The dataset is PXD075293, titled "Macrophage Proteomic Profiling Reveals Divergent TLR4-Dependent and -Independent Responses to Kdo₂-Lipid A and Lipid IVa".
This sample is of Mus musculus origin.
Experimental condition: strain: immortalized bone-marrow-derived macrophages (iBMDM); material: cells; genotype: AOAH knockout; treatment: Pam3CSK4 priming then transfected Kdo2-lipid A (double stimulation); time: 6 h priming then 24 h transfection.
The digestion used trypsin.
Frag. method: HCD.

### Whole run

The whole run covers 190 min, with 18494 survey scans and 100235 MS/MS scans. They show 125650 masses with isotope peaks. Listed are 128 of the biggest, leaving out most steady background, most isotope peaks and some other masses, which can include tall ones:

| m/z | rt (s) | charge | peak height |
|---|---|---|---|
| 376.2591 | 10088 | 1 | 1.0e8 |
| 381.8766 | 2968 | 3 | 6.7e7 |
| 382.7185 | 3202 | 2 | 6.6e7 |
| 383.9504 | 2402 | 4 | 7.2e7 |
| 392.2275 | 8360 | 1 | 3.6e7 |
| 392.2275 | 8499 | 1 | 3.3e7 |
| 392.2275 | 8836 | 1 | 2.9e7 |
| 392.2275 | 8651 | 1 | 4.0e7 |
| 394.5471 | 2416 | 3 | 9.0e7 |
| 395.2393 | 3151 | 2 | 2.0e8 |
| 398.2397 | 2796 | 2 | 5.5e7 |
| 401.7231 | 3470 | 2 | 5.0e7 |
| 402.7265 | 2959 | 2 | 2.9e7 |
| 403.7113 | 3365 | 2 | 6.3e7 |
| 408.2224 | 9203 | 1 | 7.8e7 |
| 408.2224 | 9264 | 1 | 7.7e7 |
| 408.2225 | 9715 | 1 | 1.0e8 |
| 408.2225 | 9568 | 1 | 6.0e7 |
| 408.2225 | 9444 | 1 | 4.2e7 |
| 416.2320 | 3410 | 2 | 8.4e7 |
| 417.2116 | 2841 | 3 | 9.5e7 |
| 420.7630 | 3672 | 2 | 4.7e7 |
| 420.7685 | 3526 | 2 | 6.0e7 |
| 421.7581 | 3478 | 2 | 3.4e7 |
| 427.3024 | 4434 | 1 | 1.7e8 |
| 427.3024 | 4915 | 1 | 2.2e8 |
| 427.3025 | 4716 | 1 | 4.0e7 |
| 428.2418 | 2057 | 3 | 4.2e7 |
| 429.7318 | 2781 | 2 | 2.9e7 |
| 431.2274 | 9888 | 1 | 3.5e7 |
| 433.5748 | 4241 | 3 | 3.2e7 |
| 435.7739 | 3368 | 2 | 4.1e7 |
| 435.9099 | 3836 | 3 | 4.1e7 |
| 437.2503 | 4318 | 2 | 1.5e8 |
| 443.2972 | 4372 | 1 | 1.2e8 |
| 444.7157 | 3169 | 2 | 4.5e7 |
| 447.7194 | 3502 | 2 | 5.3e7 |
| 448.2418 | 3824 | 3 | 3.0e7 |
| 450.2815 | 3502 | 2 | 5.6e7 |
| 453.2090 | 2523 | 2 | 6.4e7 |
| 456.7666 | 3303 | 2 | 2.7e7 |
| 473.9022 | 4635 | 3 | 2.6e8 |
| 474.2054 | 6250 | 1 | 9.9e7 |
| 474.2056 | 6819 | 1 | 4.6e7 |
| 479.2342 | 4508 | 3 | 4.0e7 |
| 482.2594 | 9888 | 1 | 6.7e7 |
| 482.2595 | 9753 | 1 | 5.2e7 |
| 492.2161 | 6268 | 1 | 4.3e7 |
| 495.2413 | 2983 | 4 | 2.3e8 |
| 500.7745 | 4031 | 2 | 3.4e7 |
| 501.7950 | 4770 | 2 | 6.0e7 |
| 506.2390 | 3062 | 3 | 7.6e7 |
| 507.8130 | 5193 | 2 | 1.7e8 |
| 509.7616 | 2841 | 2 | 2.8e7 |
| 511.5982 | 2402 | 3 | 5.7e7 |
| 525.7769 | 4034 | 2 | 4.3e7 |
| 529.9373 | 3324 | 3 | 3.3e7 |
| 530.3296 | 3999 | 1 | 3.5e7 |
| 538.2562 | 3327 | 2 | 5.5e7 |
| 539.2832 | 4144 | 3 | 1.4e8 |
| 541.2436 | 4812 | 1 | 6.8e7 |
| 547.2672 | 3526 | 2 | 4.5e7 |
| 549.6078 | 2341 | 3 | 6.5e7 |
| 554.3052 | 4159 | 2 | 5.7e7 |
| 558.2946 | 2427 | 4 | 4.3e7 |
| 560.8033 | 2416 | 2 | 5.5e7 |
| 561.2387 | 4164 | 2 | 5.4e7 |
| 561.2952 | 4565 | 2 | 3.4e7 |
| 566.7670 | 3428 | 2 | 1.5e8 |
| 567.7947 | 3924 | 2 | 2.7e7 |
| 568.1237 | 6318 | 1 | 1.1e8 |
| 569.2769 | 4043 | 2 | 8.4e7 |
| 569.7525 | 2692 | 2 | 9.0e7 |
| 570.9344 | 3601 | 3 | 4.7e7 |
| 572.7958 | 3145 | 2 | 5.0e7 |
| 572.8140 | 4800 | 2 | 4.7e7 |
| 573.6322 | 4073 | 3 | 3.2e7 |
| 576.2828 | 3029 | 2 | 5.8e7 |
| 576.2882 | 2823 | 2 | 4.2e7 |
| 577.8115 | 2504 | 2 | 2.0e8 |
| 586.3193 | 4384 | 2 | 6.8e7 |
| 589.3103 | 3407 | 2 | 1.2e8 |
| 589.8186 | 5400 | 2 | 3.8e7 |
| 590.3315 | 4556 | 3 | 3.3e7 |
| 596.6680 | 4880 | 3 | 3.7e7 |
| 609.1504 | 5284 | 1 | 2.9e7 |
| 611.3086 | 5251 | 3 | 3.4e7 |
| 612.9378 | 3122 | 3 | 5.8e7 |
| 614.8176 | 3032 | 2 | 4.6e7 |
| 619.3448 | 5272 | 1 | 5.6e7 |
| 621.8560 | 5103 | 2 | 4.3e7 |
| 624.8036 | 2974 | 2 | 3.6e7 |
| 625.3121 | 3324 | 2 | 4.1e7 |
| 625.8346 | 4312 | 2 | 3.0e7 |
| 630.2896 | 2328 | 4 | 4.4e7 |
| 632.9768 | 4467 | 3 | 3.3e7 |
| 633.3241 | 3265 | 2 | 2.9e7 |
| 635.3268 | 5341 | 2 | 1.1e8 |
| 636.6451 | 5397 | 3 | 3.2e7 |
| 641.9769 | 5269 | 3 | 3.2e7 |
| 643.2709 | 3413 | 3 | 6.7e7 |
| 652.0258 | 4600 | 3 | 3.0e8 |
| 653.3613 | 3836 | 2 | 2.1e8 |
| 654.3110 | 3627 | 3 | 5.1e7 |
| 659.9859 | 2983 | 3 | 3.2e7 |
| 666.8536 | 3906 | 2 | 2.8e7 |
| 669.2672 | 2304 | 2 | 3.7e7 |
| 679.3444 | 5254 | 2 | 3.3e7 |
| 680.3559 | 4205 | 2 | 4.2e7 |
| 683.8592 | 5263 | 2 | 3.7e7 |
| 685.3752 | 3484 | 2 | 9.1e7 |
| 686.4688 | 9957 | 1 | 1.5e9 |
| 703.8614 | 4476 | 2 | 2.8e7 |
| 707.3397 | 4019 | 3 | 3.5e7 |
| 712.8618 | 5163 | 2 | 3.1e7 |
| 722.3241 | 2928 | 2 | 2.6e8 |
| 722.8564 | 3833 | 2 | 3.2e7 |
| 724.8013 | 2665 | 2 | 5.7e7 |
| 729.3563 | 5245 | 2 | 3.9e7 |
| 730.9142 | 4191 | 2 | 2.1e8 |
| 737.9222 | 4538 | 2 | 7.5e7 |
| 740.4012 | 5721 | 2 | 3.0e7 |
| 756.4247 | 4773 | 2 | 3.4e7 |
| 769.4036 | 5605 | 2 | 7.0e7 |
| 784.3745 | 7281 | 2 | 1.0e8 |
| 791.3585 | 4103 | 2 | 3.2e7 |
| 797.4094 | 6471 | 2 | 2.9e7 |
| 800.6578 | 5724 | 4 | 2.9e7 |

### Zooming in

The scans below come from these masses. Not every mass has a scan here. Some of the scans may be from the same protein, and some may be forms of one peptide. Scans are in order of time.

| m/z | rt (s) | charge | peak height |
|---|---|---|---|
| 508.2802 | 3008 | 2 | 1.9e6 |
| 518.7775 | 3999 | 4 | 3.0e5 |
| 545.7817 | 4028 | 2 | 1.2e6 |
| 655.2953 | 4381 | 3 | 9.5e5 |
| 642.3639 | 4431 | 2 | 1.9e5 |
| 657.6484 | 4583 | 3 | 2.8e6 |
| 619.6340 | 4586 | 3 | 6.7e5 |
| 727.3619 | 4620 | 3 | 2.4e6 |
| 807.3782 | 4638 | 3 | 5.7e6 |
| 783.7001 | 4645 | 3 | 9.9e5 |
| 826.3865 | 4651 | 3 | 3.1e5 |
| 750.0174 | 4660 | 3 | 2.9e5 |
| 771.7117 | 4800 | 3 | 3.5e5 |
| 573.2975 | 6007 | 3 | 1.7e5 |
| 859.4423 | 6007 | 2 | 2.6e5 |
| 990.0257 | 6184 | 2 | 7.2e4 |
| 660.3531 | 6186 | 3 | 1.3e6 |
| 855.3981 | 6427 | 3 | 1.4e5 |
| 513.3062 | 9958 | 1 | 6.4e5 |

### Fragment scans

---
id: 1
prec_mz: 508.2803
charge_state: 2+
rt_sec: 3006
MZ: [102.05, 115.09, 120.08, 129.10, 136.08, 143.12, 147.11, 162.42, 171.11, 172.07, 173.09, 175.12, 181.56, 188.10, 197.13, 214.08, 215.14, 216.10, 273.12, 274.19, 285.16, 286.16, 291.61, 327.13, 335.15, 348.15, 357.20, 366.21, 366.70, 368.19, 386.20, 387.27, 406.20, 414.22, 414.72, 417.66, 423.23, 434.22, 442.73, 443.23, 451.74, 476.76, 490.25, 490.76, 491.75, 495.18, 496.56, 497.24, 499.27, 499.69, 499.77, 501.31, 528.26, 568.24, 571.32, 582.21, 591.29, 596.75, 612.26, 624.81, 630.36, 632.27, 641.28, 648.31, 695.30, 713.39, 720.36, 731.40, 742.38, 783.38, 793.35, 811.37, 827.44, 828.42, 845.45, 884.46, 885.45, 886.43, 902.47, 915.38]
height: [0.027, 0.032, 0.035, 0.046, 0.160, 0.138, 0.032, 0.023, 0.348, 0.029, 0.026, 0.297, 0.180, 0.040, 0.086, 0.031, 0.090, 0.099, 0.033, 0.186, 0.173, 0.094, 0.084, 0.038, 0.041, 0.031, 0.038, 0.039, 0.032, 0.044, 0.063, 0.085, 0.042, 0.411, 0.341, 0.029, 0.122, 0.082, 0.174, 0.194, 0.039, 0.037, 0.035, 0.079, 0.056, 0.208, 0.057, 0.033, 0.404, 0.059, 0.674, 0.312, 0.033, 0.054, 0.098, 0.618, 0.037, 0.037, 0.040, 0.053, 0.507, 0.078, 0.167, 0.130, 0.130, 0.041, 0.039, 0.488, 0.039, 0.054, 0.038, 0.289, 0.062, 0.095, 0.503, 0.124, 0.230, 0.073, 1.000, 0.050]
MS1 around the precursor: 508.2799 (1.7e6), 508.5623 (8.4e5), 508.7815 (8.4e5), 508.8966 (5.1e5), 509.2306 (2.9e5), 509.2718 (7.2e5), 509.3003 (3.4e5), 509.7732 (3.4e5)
First choice: IGNTENLVR (confidence 99%)
Peak assignments: immonium E = 102.05, a2 = 143.12, b2 = 171.11, internal GN = 172.07, y1 = 175.12, internal NT-CO = 188.10, internal NT = 216.10, internal GNT = 273.12, y2 = 274.19, b3 = 285.16, y6-H2O²⁺ = 357.20, y6²⁺ = 366.21, b4-H2O = 368.19, b4 = 386.20, y3 = 387.27, y7-H2O²⁺ = 414.22, y7-NH3²⁺ = 414.72, y7²⁺ = 423.23, y8-H2O²⁺ = 442.73, y8-NH3²⁺ = 443.23, y8²⁺ = 451.74, b5-H2O = 497.24, precursor-H2O²⁺ = 499.27, precursor-NH3²⁺ = 499.77, y4 = 501.31, b6-NH3 = 612.26, y5 = 630.36, y6-H2O = 713.39, y6 = 731.40, b7 = 742.38, y7-H2O = 827.44, y7-NH3 = 828.42, y7 = 845.45, y8-H2O = 884.46, y8-NH3 = 885.45, y8 = 902.47

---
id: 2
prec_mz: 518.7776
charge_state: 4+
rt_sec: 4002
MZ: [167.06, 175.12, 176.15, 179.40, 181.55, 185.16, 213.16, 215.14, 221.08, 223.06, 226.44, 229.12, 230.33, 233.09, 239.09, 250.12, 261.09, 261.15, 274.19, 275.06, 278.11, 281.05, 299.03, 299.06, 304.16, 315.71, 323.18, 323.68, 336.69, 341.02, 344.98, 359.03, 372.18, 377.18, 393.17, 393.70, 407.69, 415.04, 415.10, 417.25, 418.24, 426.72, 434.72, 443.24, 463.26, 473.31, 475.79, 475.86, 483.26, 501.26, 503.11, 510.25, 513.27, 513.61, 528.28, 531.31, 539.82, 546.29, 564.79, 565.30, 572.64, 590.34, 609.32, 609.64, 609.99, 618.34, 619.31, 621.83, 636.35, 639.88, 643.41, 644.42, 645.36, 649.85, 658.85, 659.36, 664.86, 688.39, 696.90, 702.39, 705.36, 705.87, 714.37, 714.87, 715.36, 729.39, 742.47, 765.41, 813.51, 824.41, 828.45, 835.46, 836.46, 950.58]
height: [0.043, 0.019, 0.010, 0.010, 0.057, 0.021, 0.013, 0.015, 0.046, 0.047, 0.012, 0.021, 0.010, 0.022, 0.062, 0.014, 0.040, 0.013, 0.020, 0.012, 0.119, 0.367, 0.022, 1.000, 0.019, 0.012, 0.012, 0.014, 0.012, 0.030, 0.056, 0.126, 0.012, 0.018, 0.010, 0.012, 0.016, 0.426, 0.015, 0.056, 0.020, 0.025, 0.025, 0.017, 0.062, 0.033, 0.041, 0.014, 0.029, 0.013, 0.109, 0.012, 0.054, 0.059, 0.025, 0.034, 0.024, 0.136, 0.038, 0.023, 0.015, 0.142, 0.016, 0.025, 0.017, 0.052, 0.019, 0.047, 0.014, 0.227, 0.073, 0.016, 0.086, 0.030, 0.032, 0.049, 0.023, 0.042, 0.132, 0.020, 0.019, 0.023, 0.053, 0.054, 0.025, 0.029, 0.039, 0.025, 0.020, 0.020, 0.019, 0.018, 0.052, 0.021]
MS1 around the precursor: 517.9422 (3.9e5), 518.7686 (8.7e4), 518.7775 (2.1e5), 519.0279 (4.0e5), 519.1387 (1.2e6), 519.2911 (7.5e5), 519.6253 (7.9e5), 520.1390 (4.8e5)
First choice: KLKELEVAESDGQVELER (confidence 90%)
Peak assignments: y1 = 175.12, y2 = 304.16, y5²⁺ = 323.18, y3 = 417.25, y4-H2O = 528.28, y4 = 546.29, b11²⁺ = 621.83, y5 = 645.36, b13-H2O²⁺ = 705.36, b13-H2O²⁺+i = 705.87, b13²⁺ = 714.37, b13²⁺+i = 714.87

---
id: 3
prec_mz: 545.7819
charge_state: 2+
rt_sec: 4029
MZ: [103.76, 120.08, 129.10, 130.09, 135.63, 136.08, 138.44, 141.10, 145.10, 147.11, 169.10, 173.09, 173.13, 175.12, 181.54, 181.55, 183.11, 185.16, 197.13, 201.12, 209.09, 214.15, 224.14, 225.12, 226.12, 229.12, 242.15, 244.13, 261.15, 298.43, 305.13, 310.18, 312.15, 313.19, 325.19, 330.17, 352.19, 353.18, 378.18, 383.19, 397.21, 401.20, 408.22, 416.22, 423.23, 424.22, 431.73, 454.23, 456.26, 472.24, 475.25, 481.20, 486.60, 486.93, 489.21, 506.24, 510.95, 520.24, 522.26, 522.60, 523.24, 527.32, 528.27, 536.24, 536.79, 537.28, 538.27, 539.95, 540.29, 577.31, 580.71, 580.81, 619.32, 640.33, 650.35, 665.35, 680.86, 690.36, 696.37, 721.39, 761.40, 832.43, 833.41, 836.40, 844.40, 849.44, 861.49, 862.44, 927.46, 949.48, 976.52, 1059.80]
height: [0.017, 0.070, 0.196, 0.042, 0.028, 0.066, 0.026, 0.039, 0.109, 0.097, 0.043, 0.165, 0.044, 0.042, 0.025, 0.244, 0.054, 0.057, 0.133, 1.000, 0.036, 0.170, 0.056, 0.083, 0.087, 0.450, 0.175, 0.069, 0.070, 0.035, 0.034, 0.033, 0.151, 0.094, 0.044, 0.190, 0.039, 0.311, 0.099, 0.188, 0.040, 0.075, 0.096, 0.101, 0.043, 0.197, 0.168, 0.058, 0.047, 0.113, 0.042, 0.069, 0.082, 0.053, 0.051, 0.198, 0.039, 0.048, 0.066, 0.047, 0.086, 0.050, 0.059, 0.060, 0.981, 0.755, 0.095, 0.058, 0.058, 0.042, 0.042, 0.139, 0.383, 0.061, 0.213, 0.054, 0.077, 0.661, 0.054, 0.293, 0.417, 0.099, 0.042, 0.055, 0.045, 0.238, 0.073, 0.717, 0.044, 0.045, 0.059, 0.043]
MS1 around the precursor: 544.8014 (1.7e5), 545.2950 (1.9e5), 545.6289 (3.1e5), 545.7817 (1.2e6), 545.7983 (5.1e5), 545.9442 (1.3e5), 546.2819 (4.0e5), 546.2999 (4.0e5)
First choice: DITAAIQC[+57.0215]AK (confidence 99%)
Peak assignments: y1-H2O = 129.10, y1-NH3 = 130.09, internal TA-CO = 145.10, y1 = 147.11, internal TA = 173.09, a2 = 201.12, internal IQ-CO = 214.15, internal TAA-H2O = 226.12, b2 = 229.12, internal IQ = 242.15, internal TAA = 244.13, b3-H2O = 312.15, internal AIQ = 313.19, b3 = 330.17, y3 = 378.18, b4-H2O = 383.19, b4 = 401.20, y8²⁺ = 431.73, b5 = 472.24, y4-NH3 = 489.21, y4 = 506.24, y5 = 619.32, y6 = 690.36, y7 = 761.40, y8 = 862.44

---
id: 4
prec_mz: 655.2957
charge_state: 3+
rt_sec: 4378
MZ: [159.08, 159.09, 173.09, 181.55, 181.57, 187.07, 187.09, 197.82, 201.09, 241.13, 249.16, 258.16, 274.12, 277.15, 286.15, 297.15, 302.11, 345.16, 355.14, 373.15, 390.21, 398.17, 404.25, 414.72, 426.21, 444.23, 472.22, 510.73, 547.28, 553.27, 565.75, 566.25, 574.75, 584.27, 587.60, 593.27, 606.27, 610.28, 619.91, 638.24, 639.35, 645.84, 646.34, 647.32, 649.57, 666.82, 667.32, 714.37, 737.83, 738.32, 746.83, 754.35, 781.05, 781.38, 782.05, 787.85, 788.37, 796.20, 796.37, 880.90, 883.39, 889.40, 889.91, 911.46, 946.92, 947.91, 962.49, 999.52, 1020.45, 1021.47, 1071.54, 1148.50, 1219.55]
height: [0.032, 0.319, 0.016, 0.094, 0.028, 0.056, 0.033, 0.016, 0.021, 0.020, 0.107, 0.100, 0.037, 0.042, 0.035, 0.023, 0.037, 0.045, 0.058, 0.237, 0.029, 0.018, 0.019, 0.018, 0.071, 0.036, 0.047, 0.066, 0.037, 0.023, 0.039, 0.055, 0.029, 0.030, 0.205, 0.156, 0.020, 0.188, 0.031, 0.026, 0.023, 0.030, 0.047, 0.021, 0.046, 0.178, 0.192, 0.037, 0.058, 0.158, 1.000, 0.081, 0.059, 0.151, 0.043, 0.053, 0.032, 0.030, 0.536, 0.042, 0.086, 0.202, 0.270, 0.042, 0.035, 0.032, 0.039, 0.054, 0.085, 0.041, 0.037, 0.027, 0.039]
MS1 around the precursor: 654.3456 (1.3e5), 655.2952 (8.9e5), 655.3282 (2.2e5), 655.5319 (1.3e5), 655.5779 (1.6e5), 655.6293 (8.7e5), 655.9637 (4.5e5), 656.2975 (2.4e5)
First choice: ADWVC[+57.0215]LAQHESNYNTR (confidence 99%)
Peak assignments: a2 = 159.08, immonium W = 159.09, b2 = 187.07, y2-H2O = 258.16, internal DW-CO = 274.12, internal WV = 286.15, internal DW = 302.11, a3 = 345.16, b3-H2O = 355.14, b3 = 373.15, y3 = 390.21, internal VC[+57.0215]LA = 444.23, b4 = 472.22, y8²⁺ = 510.73, y4 = 553.27, y9-H2O²⁺ = 565.75, y9-NH3²⁺ = 566.25, y9²⁺ = 574.75, y14³⁺ = 593.27, y10²⁺ = 610.28, y11²⁺ = 666.82, y5 = 667.32, y12-H2O²⁺ = 737.83, y12-NH3²⁺ = 738.32, y12²⁺ = 746.83, y6 = 754.35, y13-NH3²⁺ = 787.85, y13²⁺ = 796.37, y14-NH3²⁺ = 880.90, y7 = 883.39, y14²⁺ = 889.40, y14²⁺+i = 889.91, y15²⁺ = 946.92, y8 = 1020.45, y9 = 1148.50, y10 = 1219.55

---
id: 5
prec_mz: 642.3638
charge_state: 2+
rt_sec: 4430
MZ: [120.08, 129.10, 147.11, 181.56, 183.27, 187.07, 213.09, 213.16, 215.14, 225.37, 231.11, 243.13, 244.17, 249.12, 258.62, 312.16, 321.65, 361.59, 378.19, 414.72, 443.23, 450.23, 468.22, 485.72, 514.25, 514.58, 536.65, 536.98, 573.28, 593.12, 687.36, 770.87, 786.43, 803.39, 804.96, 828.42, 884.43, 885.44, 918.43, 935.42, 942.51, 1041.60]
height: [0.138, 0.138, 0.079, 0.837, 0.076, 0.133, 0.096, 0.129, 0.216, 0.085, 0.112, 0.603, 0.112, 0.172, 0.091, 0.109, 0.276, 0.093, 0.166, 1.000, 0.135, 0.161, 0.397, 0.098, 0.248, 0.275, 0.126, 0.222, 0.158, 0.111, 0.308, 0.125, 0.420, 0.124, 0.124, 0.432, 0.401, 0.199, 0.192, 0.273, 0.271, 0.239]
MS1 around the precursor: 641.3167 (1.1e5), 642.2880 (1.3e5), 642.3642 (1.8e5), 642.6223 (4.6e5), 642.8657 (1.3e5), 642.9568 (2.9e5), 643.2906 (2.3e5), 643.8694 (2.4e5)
First choice: IEVGVVTVENPK (confidence 99%)
Peak assignments: y1-H2O = 129.10, y1 = 147.11, a2 = 215.14, b2 = 243.13, y2 = 244.17, y6 = 687.36, y7 = 786.43, y9 = 942.51, y10 = 1041.60

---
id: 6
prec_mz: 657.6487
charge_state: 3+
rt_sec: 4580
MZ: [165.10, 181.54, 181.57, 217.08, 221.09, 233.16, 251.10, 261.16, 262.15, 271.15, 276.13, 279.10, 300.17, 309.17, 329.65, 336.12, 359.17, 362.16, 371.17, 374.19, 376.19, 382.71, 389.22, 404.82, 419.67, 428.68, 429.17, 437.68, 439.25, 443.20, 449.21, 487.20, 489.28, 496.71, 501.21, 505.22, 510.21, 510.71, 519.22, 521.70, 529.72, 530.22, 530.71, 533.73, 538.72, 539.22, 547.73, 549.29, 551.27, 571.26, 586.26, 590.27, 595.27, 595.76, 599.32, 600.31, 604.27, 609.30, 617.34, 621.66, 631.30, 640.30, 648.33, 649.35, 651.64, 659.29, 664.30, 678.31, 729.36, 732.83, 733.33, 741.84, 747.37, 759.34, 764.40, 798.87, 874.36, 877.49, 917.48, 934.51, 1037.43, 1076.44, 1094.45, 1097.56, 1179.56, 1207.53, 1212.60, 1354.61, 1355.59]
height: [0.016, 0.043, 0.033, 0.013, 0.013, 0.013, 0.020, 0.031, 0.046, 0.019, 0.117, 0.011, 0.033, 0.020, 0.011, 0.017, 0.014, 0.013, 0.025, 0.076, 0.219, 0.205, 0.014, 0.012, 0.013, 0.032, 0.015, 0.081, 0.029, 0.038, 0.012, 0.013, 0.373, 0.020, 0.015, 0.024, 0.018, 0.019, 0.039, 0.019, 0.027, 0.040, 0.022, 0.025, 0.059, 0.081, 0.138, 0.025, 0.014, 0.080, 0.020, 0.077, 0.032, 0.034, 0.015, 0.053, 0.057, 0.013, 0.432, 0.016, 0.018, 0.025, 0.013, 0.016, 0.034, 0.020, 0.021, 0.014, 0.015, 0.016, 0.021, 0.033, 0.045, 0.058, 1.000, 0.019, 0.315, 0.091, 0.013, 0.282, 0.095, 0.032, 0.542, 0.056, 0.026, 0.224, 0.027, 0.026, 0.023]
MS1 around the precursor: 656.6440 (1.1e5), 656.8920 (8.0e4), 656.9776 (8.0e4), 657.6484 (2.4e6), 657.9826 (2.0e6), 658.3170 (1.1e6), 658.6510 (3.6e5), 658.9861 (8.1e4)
First choice: NRGDQSTDYGIFQINSR (confidence 98%)
Peak assignments: internal TD = 217.08, internal YG = 221.09, internal IF-CO = 233.16, internal DY-CO = 251.10, internal IF = 261.16, y2 = 262.15, b2 = 271.15, internal FQ = 276.13, internal DY = 279.10, y5-H2O²⁺ = 300.17, y5²⁺ = 309.17, b6²⁺ = 329.65, internal DYG = 336.12, y3-NH3 = 359.17, b7-H2O²⁺ = 371.17, y6-NH3²⁺ = 374.19, y3 = 376.19, y6²⁺ = 382.71, internal IFQ = 389.22, b8-H2O²⁺ = 428.68, b8-NH3²⁺ = 429.17, b8²⁺ = 437.68, y7²⁺ = 439.25, b4 = 443.20, y4 = 489.28, b9-H2O²⁺ = 510.21, b9-NH3²⁺ = 510.71, b9²⁺ = 519.22, b10-H2O²⁺ = 538.72, b10-NH3²⁺ = 539.22, b10²⁺ = 547.73, y9²⁺ = 549.29, b5 = 571.26, b11-H2O²⁺ = 595.27, b11-NH3²⁺ = 595.76, y5-H2O = 599.32, y5-NH3 = 600.31, b11²⁺ = 604.27, y5 = 617.34, precursor-H2O³⁺ = 651.64, b13-H2O²⁺ = 732.83, b13-H2O²⁺+i = 733.33, b13²⁺ = 741.84, y6-NH3 = 747.37, b7 = 759.34, y6 = 764.40, b8 = 874.36, y7 = 877.49, y8-NH3 = 917.48, y8 = 934.51, b9 = 1037.43, b10-H2O = 1076.44, b10 = 1094.45, y9 = 1097.56, b11 = 1207.53, y10 = 1212.60, b12 = 1354.61

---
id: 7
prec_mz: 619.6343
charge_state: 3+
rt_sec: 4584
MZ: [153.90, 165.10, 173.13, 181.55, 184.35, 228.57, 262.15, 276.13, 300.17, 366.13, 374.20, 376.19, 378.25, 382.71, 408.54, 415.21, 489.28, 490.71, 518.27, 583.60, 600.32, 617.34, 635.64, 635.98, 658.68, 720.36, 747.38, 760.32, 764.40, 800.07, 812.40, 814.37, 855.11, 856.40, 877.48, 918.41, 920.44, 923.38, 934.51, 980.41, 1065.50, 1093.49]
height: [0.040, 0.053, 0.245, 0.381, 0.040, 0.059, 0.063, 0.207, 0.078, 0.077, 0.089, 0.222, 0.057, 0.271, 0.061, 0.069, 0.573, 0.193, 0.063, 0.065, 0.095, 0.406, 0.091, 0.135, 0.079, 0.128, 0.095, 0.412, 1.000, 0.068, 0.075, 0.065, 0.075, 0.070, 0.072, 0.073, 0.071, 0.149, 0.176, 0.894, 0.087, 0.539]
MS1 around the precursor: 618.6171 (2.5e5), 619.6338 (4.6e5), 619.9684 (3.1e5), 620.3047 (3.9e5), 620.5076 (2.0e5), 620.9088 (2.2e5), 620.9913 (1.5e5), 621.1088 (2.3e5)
Compared with scan 6, the neutral mass is about 114.04 Da lighter. The peaks in common include that scan's y2, y3, y4, y5, y6, y6²⁺, y7 and y8. Moved by the same mass, divided by the ion's charge: scan 6's b8 to 760.32 (b7 here), b9 to 923.38 (b8 here), b10 to 980.41 (b9 here), b10²⁺ to 490.71 (b9²⁺ here), b11 to 1093.49 (b10 here).
First choice: RGDQSTDYGIFQINSR (confidence 99%)
Peak assignments: y2 = 262.15, internal FQ = 276.13, y5-H2O²⁺ = 300.17, y6-NH3²⁺ = 374.20, y3 = 376.19, y6²⁺ = 382.71, y4 = 489.28, b9²⁺ = 490.71, y5 = 617.34, y6-NH3 = 747.38, b7 = 760.32, y6 = 764.40, y7 = 877.48, b8 = 923.38, y8 = 934.51, b9 = 980.41, b10 = 1093.49

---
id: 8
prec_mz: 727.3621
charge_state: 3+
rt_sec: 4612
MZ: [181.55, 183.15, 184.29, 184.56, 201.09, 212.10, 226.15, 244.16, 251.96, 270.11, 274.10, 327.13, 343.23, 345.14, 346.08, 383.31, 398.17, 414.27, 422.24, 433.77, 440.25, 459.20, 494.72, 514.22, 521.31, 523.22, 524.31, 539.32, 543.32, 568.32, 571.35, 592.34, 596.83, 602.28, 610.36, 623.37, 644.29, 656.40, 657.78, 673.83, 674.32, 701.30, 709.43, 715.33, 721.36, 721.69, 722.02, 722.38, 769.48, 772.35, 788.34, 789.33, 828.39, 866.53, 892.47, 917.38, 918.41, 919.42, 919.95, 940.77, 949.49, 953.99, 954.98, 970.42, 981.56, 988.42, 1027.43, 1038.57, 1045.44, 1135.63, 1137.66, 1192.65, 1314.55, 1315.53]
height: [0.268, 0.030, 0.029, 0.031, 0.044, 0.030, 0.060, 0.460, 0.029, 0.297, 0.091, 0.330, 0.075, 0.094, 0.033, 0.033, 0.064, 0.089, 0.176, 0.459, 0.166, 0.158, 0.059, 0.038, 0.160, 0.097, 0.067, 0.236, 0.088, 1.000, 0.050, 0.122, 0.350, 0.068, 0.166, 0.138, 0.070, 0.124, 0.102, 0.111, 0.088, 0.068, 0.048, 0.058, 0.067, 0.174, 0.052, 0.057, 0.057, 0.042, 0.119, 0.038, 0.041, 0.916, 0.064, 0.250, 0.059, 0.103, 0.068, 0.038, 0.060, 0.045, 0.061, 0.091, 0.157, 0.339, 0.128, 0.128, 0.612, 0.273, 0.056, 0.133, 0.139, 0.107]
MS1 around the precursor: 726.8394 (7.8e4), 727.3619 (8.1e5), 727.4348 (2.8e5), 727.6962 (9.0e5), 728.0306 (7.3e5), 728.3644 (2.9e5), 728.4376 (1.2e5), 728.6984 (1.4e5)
First choice: SGEAKEGEEAGPGDPLLEAVPK (confidence 99%)
Peak assignments: internal EA = 201.09, internal GPG = 212.10, y2-H2O = 226.15, y2 = 244.16, internal PGD = 270.11, b3 = 274.10, b4-H2O = 327.13, y3 = 343.23, b4 = 345.14, y4 = 414.27, y8²⁺ = 433.77, b9²⁺ = 459.20, b10²⁺ = 494.72, b11-H2O²⁺ = 514.22, b11²⁺ = 523.22, internal PLLEA = 524.31, y5 = 543.32, y11²⁺ = 568.32, y12²⁺ = 596.83, b6 = 602.28, internal PLLEAV = 623.37, y6 = 656.40, b14²⁺ = 657.78, precursor-H2O³⁺ = 721.36, y7 = 769.48, b8 = 788.34, y8 = 866.53, b9 = 917.38, b19²⁺ = 919.42, y19²⁺ = 953.99, b10-H2O = 970.42, y9 = 981.56, b10 = 988.42, b11-H2O = 1027.43, y10 = 1038.57, b11 = 1045.44, y11 = 1135.63, y12 = 1192.65, b14 = 1314.55

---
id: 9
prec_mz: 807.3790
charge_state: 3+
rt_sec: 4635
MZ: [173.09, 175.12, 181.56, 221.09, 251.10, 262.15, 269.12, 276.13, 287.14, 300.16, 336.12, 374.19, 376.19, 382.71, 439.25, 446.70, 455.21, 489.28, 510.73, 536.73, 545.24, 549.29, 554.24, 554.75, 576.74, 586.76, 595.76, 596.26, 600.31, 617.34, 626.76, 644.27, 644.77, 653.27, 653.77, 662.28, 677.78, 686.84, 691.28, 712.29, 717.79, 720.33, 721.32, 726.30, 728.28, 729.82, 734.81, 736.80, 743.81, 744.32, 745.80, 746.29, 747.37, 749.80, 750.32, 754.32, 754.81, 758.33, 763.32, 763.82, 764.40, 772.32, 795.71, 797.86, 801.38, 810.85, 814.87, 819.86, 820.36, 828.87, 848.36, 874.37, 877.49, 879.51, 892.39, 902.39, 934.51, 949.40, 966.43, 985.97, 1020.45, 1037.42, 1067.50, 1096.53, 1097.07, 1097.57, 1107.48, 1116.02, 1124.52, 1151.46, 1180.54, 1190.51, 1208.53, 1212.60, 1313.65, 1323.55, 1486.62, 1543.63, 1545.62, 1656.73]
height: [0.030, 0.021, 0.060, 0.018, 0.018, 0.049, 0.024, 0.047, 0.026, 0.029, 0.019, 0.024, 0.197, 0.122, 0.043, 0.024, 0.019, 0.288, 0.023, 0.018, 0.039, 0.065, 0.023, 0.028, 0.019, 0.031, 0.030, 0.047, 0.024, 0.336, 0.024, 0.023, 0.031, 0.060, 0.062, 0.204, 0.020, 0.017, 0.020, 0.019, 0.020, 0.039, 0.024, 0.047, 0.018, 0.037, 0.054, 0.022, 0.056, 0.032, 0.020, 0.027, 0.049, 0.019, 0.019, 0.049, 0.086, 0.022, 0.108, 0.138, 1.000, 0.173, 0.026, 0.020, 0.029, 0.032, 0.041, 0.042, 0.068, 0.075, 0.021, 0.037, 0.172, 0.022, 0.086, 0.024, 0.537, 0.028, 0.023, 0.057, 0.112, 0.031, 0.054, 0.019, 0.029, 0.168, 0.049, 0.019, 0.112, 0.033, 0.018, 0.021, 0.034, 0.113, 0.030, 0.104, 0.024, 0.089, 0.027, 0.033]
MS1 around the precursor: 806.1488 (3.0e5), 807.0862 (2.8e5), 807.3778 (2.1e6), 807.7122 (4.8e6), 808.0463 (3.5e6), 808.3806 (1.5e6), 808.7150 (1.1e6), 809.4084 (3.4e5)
Against scan 6, the neutral mass is about 449.19 Da heavier. The peaks in common include scan 6's y6, y6²⁺, y7, y7²⁺, y8, y9, y9²⁺ and y10. Moved by the same mass, divided by the ion's charge: that scan's b4 to 892.39 (b8 here), b5 to 1020.45 (b9 here), b6²⁺ to 554.24 (b10²⁺ here), b7 to 1208.53 (b11 here), b8 to 1323.55 (b12 here).
First choice: ATNYNRGDQSTDYGIFQINSR (confidence 99%)
Peak assignments: b2 = 173.09, y1 = 175.12, internal YG = 221.09, y2 = 262.15, b3-H2O = 269.12, internal FQ = 276.13, b3 = 287.14, y5-H2O²⁺ = 300.16, internal DYG = 336.12, y6-NH3²⁺ = 374.19, y3 = 376.19, y6²⁺ = 382.71, y7²⁺ = 439.25, b8²⁺ = 446.70, y4 = 489.28, b9²⁺ = 510.73, b10-H2O²⁺ = 545.24, y9²⁺ = 549.29, b10²⁺ = 554.24, b10²⁺+i = 554.75, b11-H2O²⁺ = 595.76, y5-NH3 = 600.31, y5 = 617.34, b12-H2O²⁺ = 653.27, b12-NH3²⁺ = 653.77, b12²⁺ = 662.28, b13-H2O²⁺ = 734.81, b13²⁺ = 743.81, y6-NH3 = 747.37, b14-H2O²⁺ = 763.32, b14-NH3²⁺ = 763.82, y6 = 764.40, b14²⁺ = 772.32, precursor-H2O³⁺ = 801.38, b15-H2O²⁺ = 819.86, b15-NH3²⁺ = 820.36, b15²⁺ = 828.87, b8-H2O = 874.37, y7 = 877.49, b8 = 892.39, b16²⁺ = 902.39, y8 = 934.51, b17²⁺ = 966.43, y17²⁺ = 985.97, b9 = 1020.45, y18²⁺ = 1067.50, y9 = 1097.57, b10 = 1107.48, y19-NH3²⁺ = 1116.02, y19²⁺ = 1124.52, a11 = 1180.54, b11-H2O = 1190.51, b11 = 1208.53, y10 = 1212.60, y11 = 1313.65, b12 = 1323.55, b13 = 1486.62, b14 = 1543.63, b15 = 1656.73

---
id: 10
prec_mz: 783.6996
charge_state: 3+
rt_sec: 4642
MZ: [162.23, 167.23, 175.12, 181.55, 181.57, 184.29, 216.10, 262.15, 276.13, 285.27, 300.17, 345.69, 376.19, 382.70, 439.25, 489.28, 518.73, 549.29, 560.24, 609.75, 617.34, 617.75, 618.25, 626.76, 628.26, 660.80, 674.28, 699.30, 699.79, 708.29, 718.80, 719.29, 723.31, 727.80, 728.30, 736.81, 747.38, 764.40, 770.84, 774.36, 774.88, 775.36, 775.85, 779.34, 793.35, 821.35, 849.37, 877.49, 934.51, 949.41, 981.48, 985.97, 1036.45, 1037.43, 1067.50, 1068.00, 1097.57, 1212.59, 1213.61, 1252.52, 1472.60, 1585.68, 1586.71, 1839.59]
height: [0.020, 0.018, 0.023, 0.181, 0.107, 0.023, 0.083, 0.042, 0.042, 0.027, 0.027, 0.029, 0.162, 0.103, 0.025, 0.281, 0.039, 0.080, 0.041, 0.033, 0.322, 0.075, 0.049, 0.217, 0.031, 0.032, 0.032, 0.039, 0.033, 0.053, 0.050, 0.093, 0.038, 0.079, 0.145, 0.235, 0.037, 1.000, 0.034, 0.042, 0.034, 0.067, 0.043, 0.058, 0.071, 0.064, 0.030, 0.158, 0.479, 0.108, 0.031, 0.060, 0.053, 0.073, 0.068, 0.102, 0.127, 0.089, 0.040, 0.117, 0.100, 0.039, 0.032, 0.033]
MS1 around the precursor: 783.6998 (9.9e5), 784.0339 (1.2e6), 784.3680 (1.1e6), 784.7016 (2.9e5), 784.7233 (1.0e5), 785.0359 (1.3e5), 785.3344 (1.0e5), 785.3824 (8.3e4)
Relative to scan 9, this peptide measures about 71.04 Da lighter. Recurring here: scan 9's y7, y7²⁺, y8, y9, y9²⁺, y10, y17²⁺ and y18²⁺. Moved by the same mass, divided by the ion's charge: scan 9's b3 to 216.10 (b2 here), b8 to 821.35 (b7 here), b9 to 949.41 (b8 here), b10 to 1036.45 (b9 here), b10²⁺ to 518.73 (b9²⁺ here).
First choice: TNYNRGDQSTDYGIFQINSR (confidence 99%)
Peak assignments: y1 = 175.12, b2 = 216.10, y2 = 262.15, internal FQ = 276.13, y5-H2O²⁺ = 300.17, y3 = 376.19, y6²⁺ = 382.70, y7²⁺ = 439.25, y4 = 489.28, b9²⁺ = 518.73, y9²⁺ = 549.29, y5 = 617.34, b11-H2O²⁺ = 617.75, b11-NH3²⁺ = 618.25, b11²⁺ = 626.76, b12-NH3²⁺ = 699.79, b12²⁺ = 708.29, b13-H2O²⁺ = 727.80, b13-NH3²⁺ = 728.30, b13²⁺ = 736.81, y6-NH3 = 747.38, y6 = 764.40, b14²⁺ = 793.35, b7 = 821.35, y7 = 877.49, y8 = 934.51, b8 = 949.41, y17²⁺ = 985.97, b9 = 1036.45, y18²⁺ = 1067.50, y18²⁺+i = 1068.00, y9 = 1097.57, y10 = 1212.59, b11 = 1252.52, b13 = 1472.60, b14 = 1585.68

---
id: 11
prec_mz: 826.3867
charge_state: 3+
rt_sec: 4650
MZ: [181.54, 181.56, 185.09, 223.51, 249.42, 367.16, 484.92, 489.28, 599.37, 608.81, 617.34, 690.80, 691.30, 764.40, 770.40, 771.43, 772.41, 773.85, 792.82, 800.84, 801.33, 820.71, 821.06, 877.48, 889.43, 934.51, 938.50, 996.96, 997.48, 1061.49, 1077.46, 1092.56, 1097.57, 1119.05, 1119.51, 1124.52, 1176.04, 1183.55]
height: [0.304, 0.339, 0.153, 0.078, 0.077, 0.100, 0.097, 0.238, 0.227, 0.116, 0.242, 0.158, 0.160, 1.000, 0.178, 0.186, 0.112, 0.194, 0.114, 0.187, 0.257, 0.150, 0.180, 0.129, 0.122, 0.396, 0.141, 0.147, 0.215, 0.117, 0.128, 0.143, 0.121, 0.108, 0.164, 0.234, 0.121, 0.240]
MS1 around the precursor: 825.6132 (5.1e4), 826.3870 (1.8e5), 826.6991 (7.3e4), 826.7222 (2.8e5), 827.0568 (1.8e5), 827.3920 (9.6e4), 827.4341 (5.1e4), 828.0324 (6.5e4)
First choice: [+57.0215]-ATNYNRGDQSTDYGIFQINSR (confidence 35%)
Peak assignments: y4 = 489.28, y5 = 617.34, b12²⁺ = 690.80, b12²⁺+i = 691.30, y6 = 764.40, b14²⁺ = 800.84, precursor-NH3³⁺ = 820.71, y7 = 877.48, y8 = 934.51, b9 = 1077.46, y9 = 1097.57, y19²⁺ = 1124.52

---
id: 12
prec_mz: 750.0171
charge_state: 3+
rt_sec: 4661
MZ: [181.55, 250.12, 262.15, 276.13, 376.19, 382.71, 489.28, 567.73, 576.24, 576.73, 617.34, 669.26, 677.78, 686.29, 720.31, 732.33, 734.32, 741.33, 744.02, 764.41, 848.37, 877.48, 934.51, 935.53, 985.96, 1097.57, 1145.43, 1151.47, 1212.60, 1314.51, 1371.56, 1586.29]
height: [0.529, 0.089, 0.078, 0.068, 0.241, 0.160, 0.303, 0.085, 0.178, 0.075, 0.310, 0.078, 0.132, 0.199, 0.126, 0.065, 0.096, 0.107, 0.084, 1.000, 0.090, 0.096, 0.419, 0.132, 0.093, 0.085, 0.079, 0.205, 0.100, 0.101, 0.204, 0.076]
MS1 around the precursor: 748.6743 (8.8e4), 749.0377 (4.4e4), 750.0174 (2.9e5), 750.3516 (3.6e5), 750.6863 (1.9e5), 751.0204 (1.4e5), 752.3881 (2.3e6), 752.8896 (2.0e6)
Against scan 10, the neutral mass is about 101.05 Da lighter. The peaks in common include that scan's y5, y6, y6²⁺, y7, y8, y9, y10 and y17²⁺. Shifted by that mass, divided by the ion's charge: that scan's b7 to 720.31 (b6 here), b8 to 848.37 (b7 here), b11 to 1151.47 (b10 here), b11²⁺ to 576.24 (b10²⁺ here), b13 to 1371.56 (b12 here).
First choice: NYNRGDQSTDYGIFQINSR (confidence 99%)
Peak assignments: a2 = 250.12, y2 = 262.15, internal FQ = 276.13, y3 = 376.19, y6²⁺ = 382.71, y4 = 489.28, b10-NH3²⁺ = 567.73, b10²⁺ = 576.24, y5 = 617.34, b12-NH3²⁺ = 677.78, b12²⁺ = 686.29, b6 = 720.31, b13-NH3²⁺ = 734.32, precursor-H2O³⁺ = 744.02, y6 = 764.41, b7 = 848.37, y7 = 877.48, y8 = 934.51, y17²⁺ = 985.96, y9 = 1097.57, b10 = 1151.47, y10 = 1212.60, b12 = 1371.56

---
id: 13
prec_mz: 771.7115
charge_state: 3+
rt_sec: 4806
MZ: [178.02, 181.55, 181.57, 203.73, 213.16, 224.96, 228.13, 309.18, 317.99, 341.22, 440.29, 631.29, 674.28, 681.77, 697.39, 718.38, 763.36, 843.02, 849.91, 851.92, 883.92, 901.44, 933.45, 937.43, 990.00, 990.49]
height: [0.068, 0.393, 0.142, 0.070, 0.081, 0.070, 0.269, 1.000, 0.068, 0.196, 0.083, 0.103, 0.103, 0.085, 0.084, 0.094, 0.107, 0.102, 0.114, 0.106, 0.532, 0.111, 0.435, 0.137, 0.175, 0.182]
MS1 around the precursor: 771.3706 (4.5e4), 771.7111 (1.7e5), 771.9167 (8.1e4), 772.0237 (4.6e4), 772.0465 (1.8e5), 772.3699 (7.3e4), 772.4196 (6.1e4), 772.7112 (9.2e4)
First choice: GAVLVC[+57.0215]DM[+31.9898]SSNFLSRPVDVSK (confidence 35%)
Peak assignments: b3 = 228.13, b4 = 341.22, b5 = 440.29, y13²⁺ = 718.38, b16²⁺ = 883.92, b17²⁺ = 933.45, y16²⁺ = 937.43

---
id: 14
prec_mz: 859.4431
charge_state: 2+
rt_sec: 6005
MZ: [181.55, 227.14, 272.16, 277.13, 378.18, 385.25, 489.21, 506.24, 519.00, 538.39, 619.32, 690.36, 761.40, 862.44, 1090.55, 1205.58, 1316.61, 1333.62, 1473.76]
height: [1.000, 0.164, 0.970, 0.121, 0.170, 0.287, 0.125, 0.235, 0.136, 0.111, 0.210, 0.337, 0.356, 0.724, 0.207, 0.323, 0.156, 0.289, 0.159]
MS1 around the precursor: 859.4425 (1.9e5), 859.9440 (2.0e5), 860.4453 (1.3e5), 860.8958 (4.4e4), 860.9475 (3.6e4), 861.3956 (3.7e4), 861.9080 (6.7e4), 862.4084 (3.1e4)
Relative to scan 3, the neutral mass is about 627.32 Da heavier. Shared peaks include scan 3's y3, y4, y5, y6, y7 and y8.
First choice: SALLQDDITAAIQC[+57.0215]AK (confidence 99%)
Peak assignments: b3 = 272.16, y3 = 378.18, b4 = 385.25, y4-NH3 = 489.21, y4 = 506.24, y5 = 619.32, y6 = 690.36, y7 = 761.40, y8 = 862.44, y10 = 1090.55, y11 = 1205.58, y12-NH3 = 1316.61, y12 = 1333.62

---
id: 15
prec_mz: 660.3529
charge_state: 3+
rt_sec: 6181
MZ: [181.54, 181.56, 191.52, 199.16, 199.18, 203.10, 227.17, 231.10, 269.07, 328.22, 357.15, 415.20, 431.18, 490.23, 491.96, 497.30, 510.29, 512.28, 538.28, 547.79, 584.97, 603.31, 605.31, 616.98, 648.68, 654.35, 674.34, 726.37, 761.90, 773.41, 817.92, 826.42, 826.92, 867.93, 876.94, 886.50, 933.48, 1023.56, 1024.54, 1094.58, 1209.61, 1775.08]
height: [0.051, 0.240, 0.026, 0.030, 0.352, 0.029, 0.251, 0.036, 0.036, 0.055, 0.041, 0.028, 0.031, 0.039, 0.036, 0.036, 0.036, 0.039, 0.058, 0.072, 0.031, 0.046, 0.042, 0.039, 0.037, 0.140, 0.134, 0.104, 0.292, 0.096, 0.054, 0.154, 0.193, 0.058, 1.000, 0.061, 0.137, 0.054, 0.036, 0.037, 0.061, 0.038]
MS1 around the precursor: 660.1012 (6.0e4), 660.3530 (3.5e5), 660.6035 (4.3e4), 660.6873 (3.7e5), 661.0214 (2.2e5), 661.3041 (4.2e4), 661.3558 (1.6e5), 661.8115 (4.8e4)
First choice: ILTEAEIDAHLVALAERD (confidence 99%)
Peak assignments: a2 = 199.18, internal TE-CO = 203.10, b2 = 227.17, internal TE = 231.10, b3 = 328.22, internal TEAE = 431.18, y4 = 490.23, b5-H2O = 510.29, y9²⁺ = 512.28, b10-H2O²⁺ = 538.28, y10²⁺ = 547.79, y5 = 603.31, y11²⁺ = 605.31, precursor-H2O³⁺ = 654.35, y6 = 674.34, y13²⁺ = 726.37, y14²⁺ = 761.90, y7 = 773.41, y15²⁺ = 826.42, y15²⁺+i = 826.92, y16-H2O²⁺ = 867.93, y16²⁺ = 876.94, y8 = 886.50, y17²⁺ = 933.48, y9 = 1023.56, y10 = 1094.58, y11 = 1209.61

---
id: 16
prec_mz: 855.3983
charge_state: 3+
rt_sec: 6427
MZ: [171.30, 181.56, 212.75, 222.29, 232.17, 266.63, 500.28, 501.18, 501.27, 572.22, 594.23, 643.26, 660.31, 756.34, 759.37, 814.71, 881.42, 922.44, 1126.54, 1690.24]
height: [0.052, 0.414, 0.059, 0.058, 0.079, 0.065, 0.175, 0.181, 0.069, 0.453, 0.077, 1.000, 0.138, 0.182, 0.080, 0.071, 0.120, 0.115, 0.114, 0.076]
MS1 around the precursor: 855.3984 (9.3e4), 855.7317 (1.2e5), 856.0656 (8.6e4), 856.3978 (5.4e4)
First choice: SQM[+15.9949]IYEIIDNSQGFYVC[+57.0215]PVER (confidence 90%)
Peak assignments: y4 = 500.28, y5 = 660.31, y6 = 759.37, b7 = 881.42, y7 = 922.44, y9 = 1126.54

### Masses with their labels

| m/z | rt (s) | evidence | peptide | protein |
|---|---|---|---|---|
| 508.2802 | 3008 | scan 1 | IGNTENLVR | Psat1 |
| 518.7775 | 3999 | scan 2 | KLKELEVAESDGQVELER | Cdc37 |
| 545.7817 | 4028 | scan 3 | DITAAIQC[+57.0215]AK | Lyz2 (or a close relative) |
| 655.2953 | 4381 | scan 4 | ADWVC[+57.0215]LAQHESNYNTR | Lyz2 (or a close relative) |
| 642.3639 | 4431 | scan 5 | IEVGVVTVENPK | Psma6 |
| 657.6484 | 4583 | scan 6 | NRGDQSTDYGIFQINSR | Lyz2 |
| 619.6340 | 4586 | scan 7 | RGDQSTDYGIFQINSR | Lyz2 |
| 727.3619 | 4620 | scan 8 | SGEAKEGEEAGPGDPLLEAVPK | Cdc37 |
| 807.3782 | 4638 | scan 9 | ATNYNRGDQSTDYGIFQINSR | Lyz2 |
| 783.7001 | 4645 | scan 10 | TNYNRGDQSTDYGIFQINSR | Lyz2 |
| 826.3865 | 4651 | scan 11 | [+57.0215]-ATNYNRGDQSTDYGIFQINSR (only a guess) | Lyz2, if the peptide is right |
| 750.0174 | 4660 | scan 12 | NYNRGDQSTDYGIFQINSR | Lyz2 |
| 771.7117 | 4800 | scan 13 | GAVLVC[+57.0215]DM[+31.9898]SSNFLSRPVDVSK (only a guess) | Psat1, if the peptide is right |
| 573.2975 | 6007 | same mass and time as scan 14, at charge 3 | SALLQDDITAAIQC[+57.0215]AK | Lyz2 (or a close relative) |
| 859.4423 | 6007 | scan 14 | SALLQDDITAAIQC[+57.0215]AK | Lyz2 (or a close relative) |
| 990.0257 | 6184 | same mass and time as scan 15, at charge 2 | ILTEAEIDAHLVALAERD | Psma6 |
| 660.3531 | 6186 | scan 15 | ILTEAEIDAHLVALAERD | Psma6 |
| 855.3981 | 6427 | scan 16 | SQM[+15.9949]IYEIIDNSQGFYVC[+57.0215]PVER | Psat1 |
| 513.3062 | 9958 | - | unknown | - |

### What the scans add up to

- Scans 1 and 16: 2 peptides of Phosphoserine aminotransferase (Psat1, Q99K85). These scans cover residues 53-61 and 275-295 of its 370 residues. Scan 13 may belong here too.
- Scans 2 and 8: 2 peptides of Hsp90 co-chaperone Cdc37 (Cdc37, Q61081). These scans cover residues 67-84 and 349-370 of its 379 residues.
- Scans 3, 4, 6, 7, 9, 10, 12 and 14: 8 peptides of Lysozyme C-2 (Lyz2, P08905). These scans cover residues 44-80 and 100-115 of its 148 residues. 3 of the peptides could also come from a close relative. Scan 11 may belong here too.
- Scans 5 and 15: 2 peptides of Proteasome subunit alpha type-6 (Psma6, Q9QUM9). These scans cover residues 215-226 and 229-246 of its 246 residues.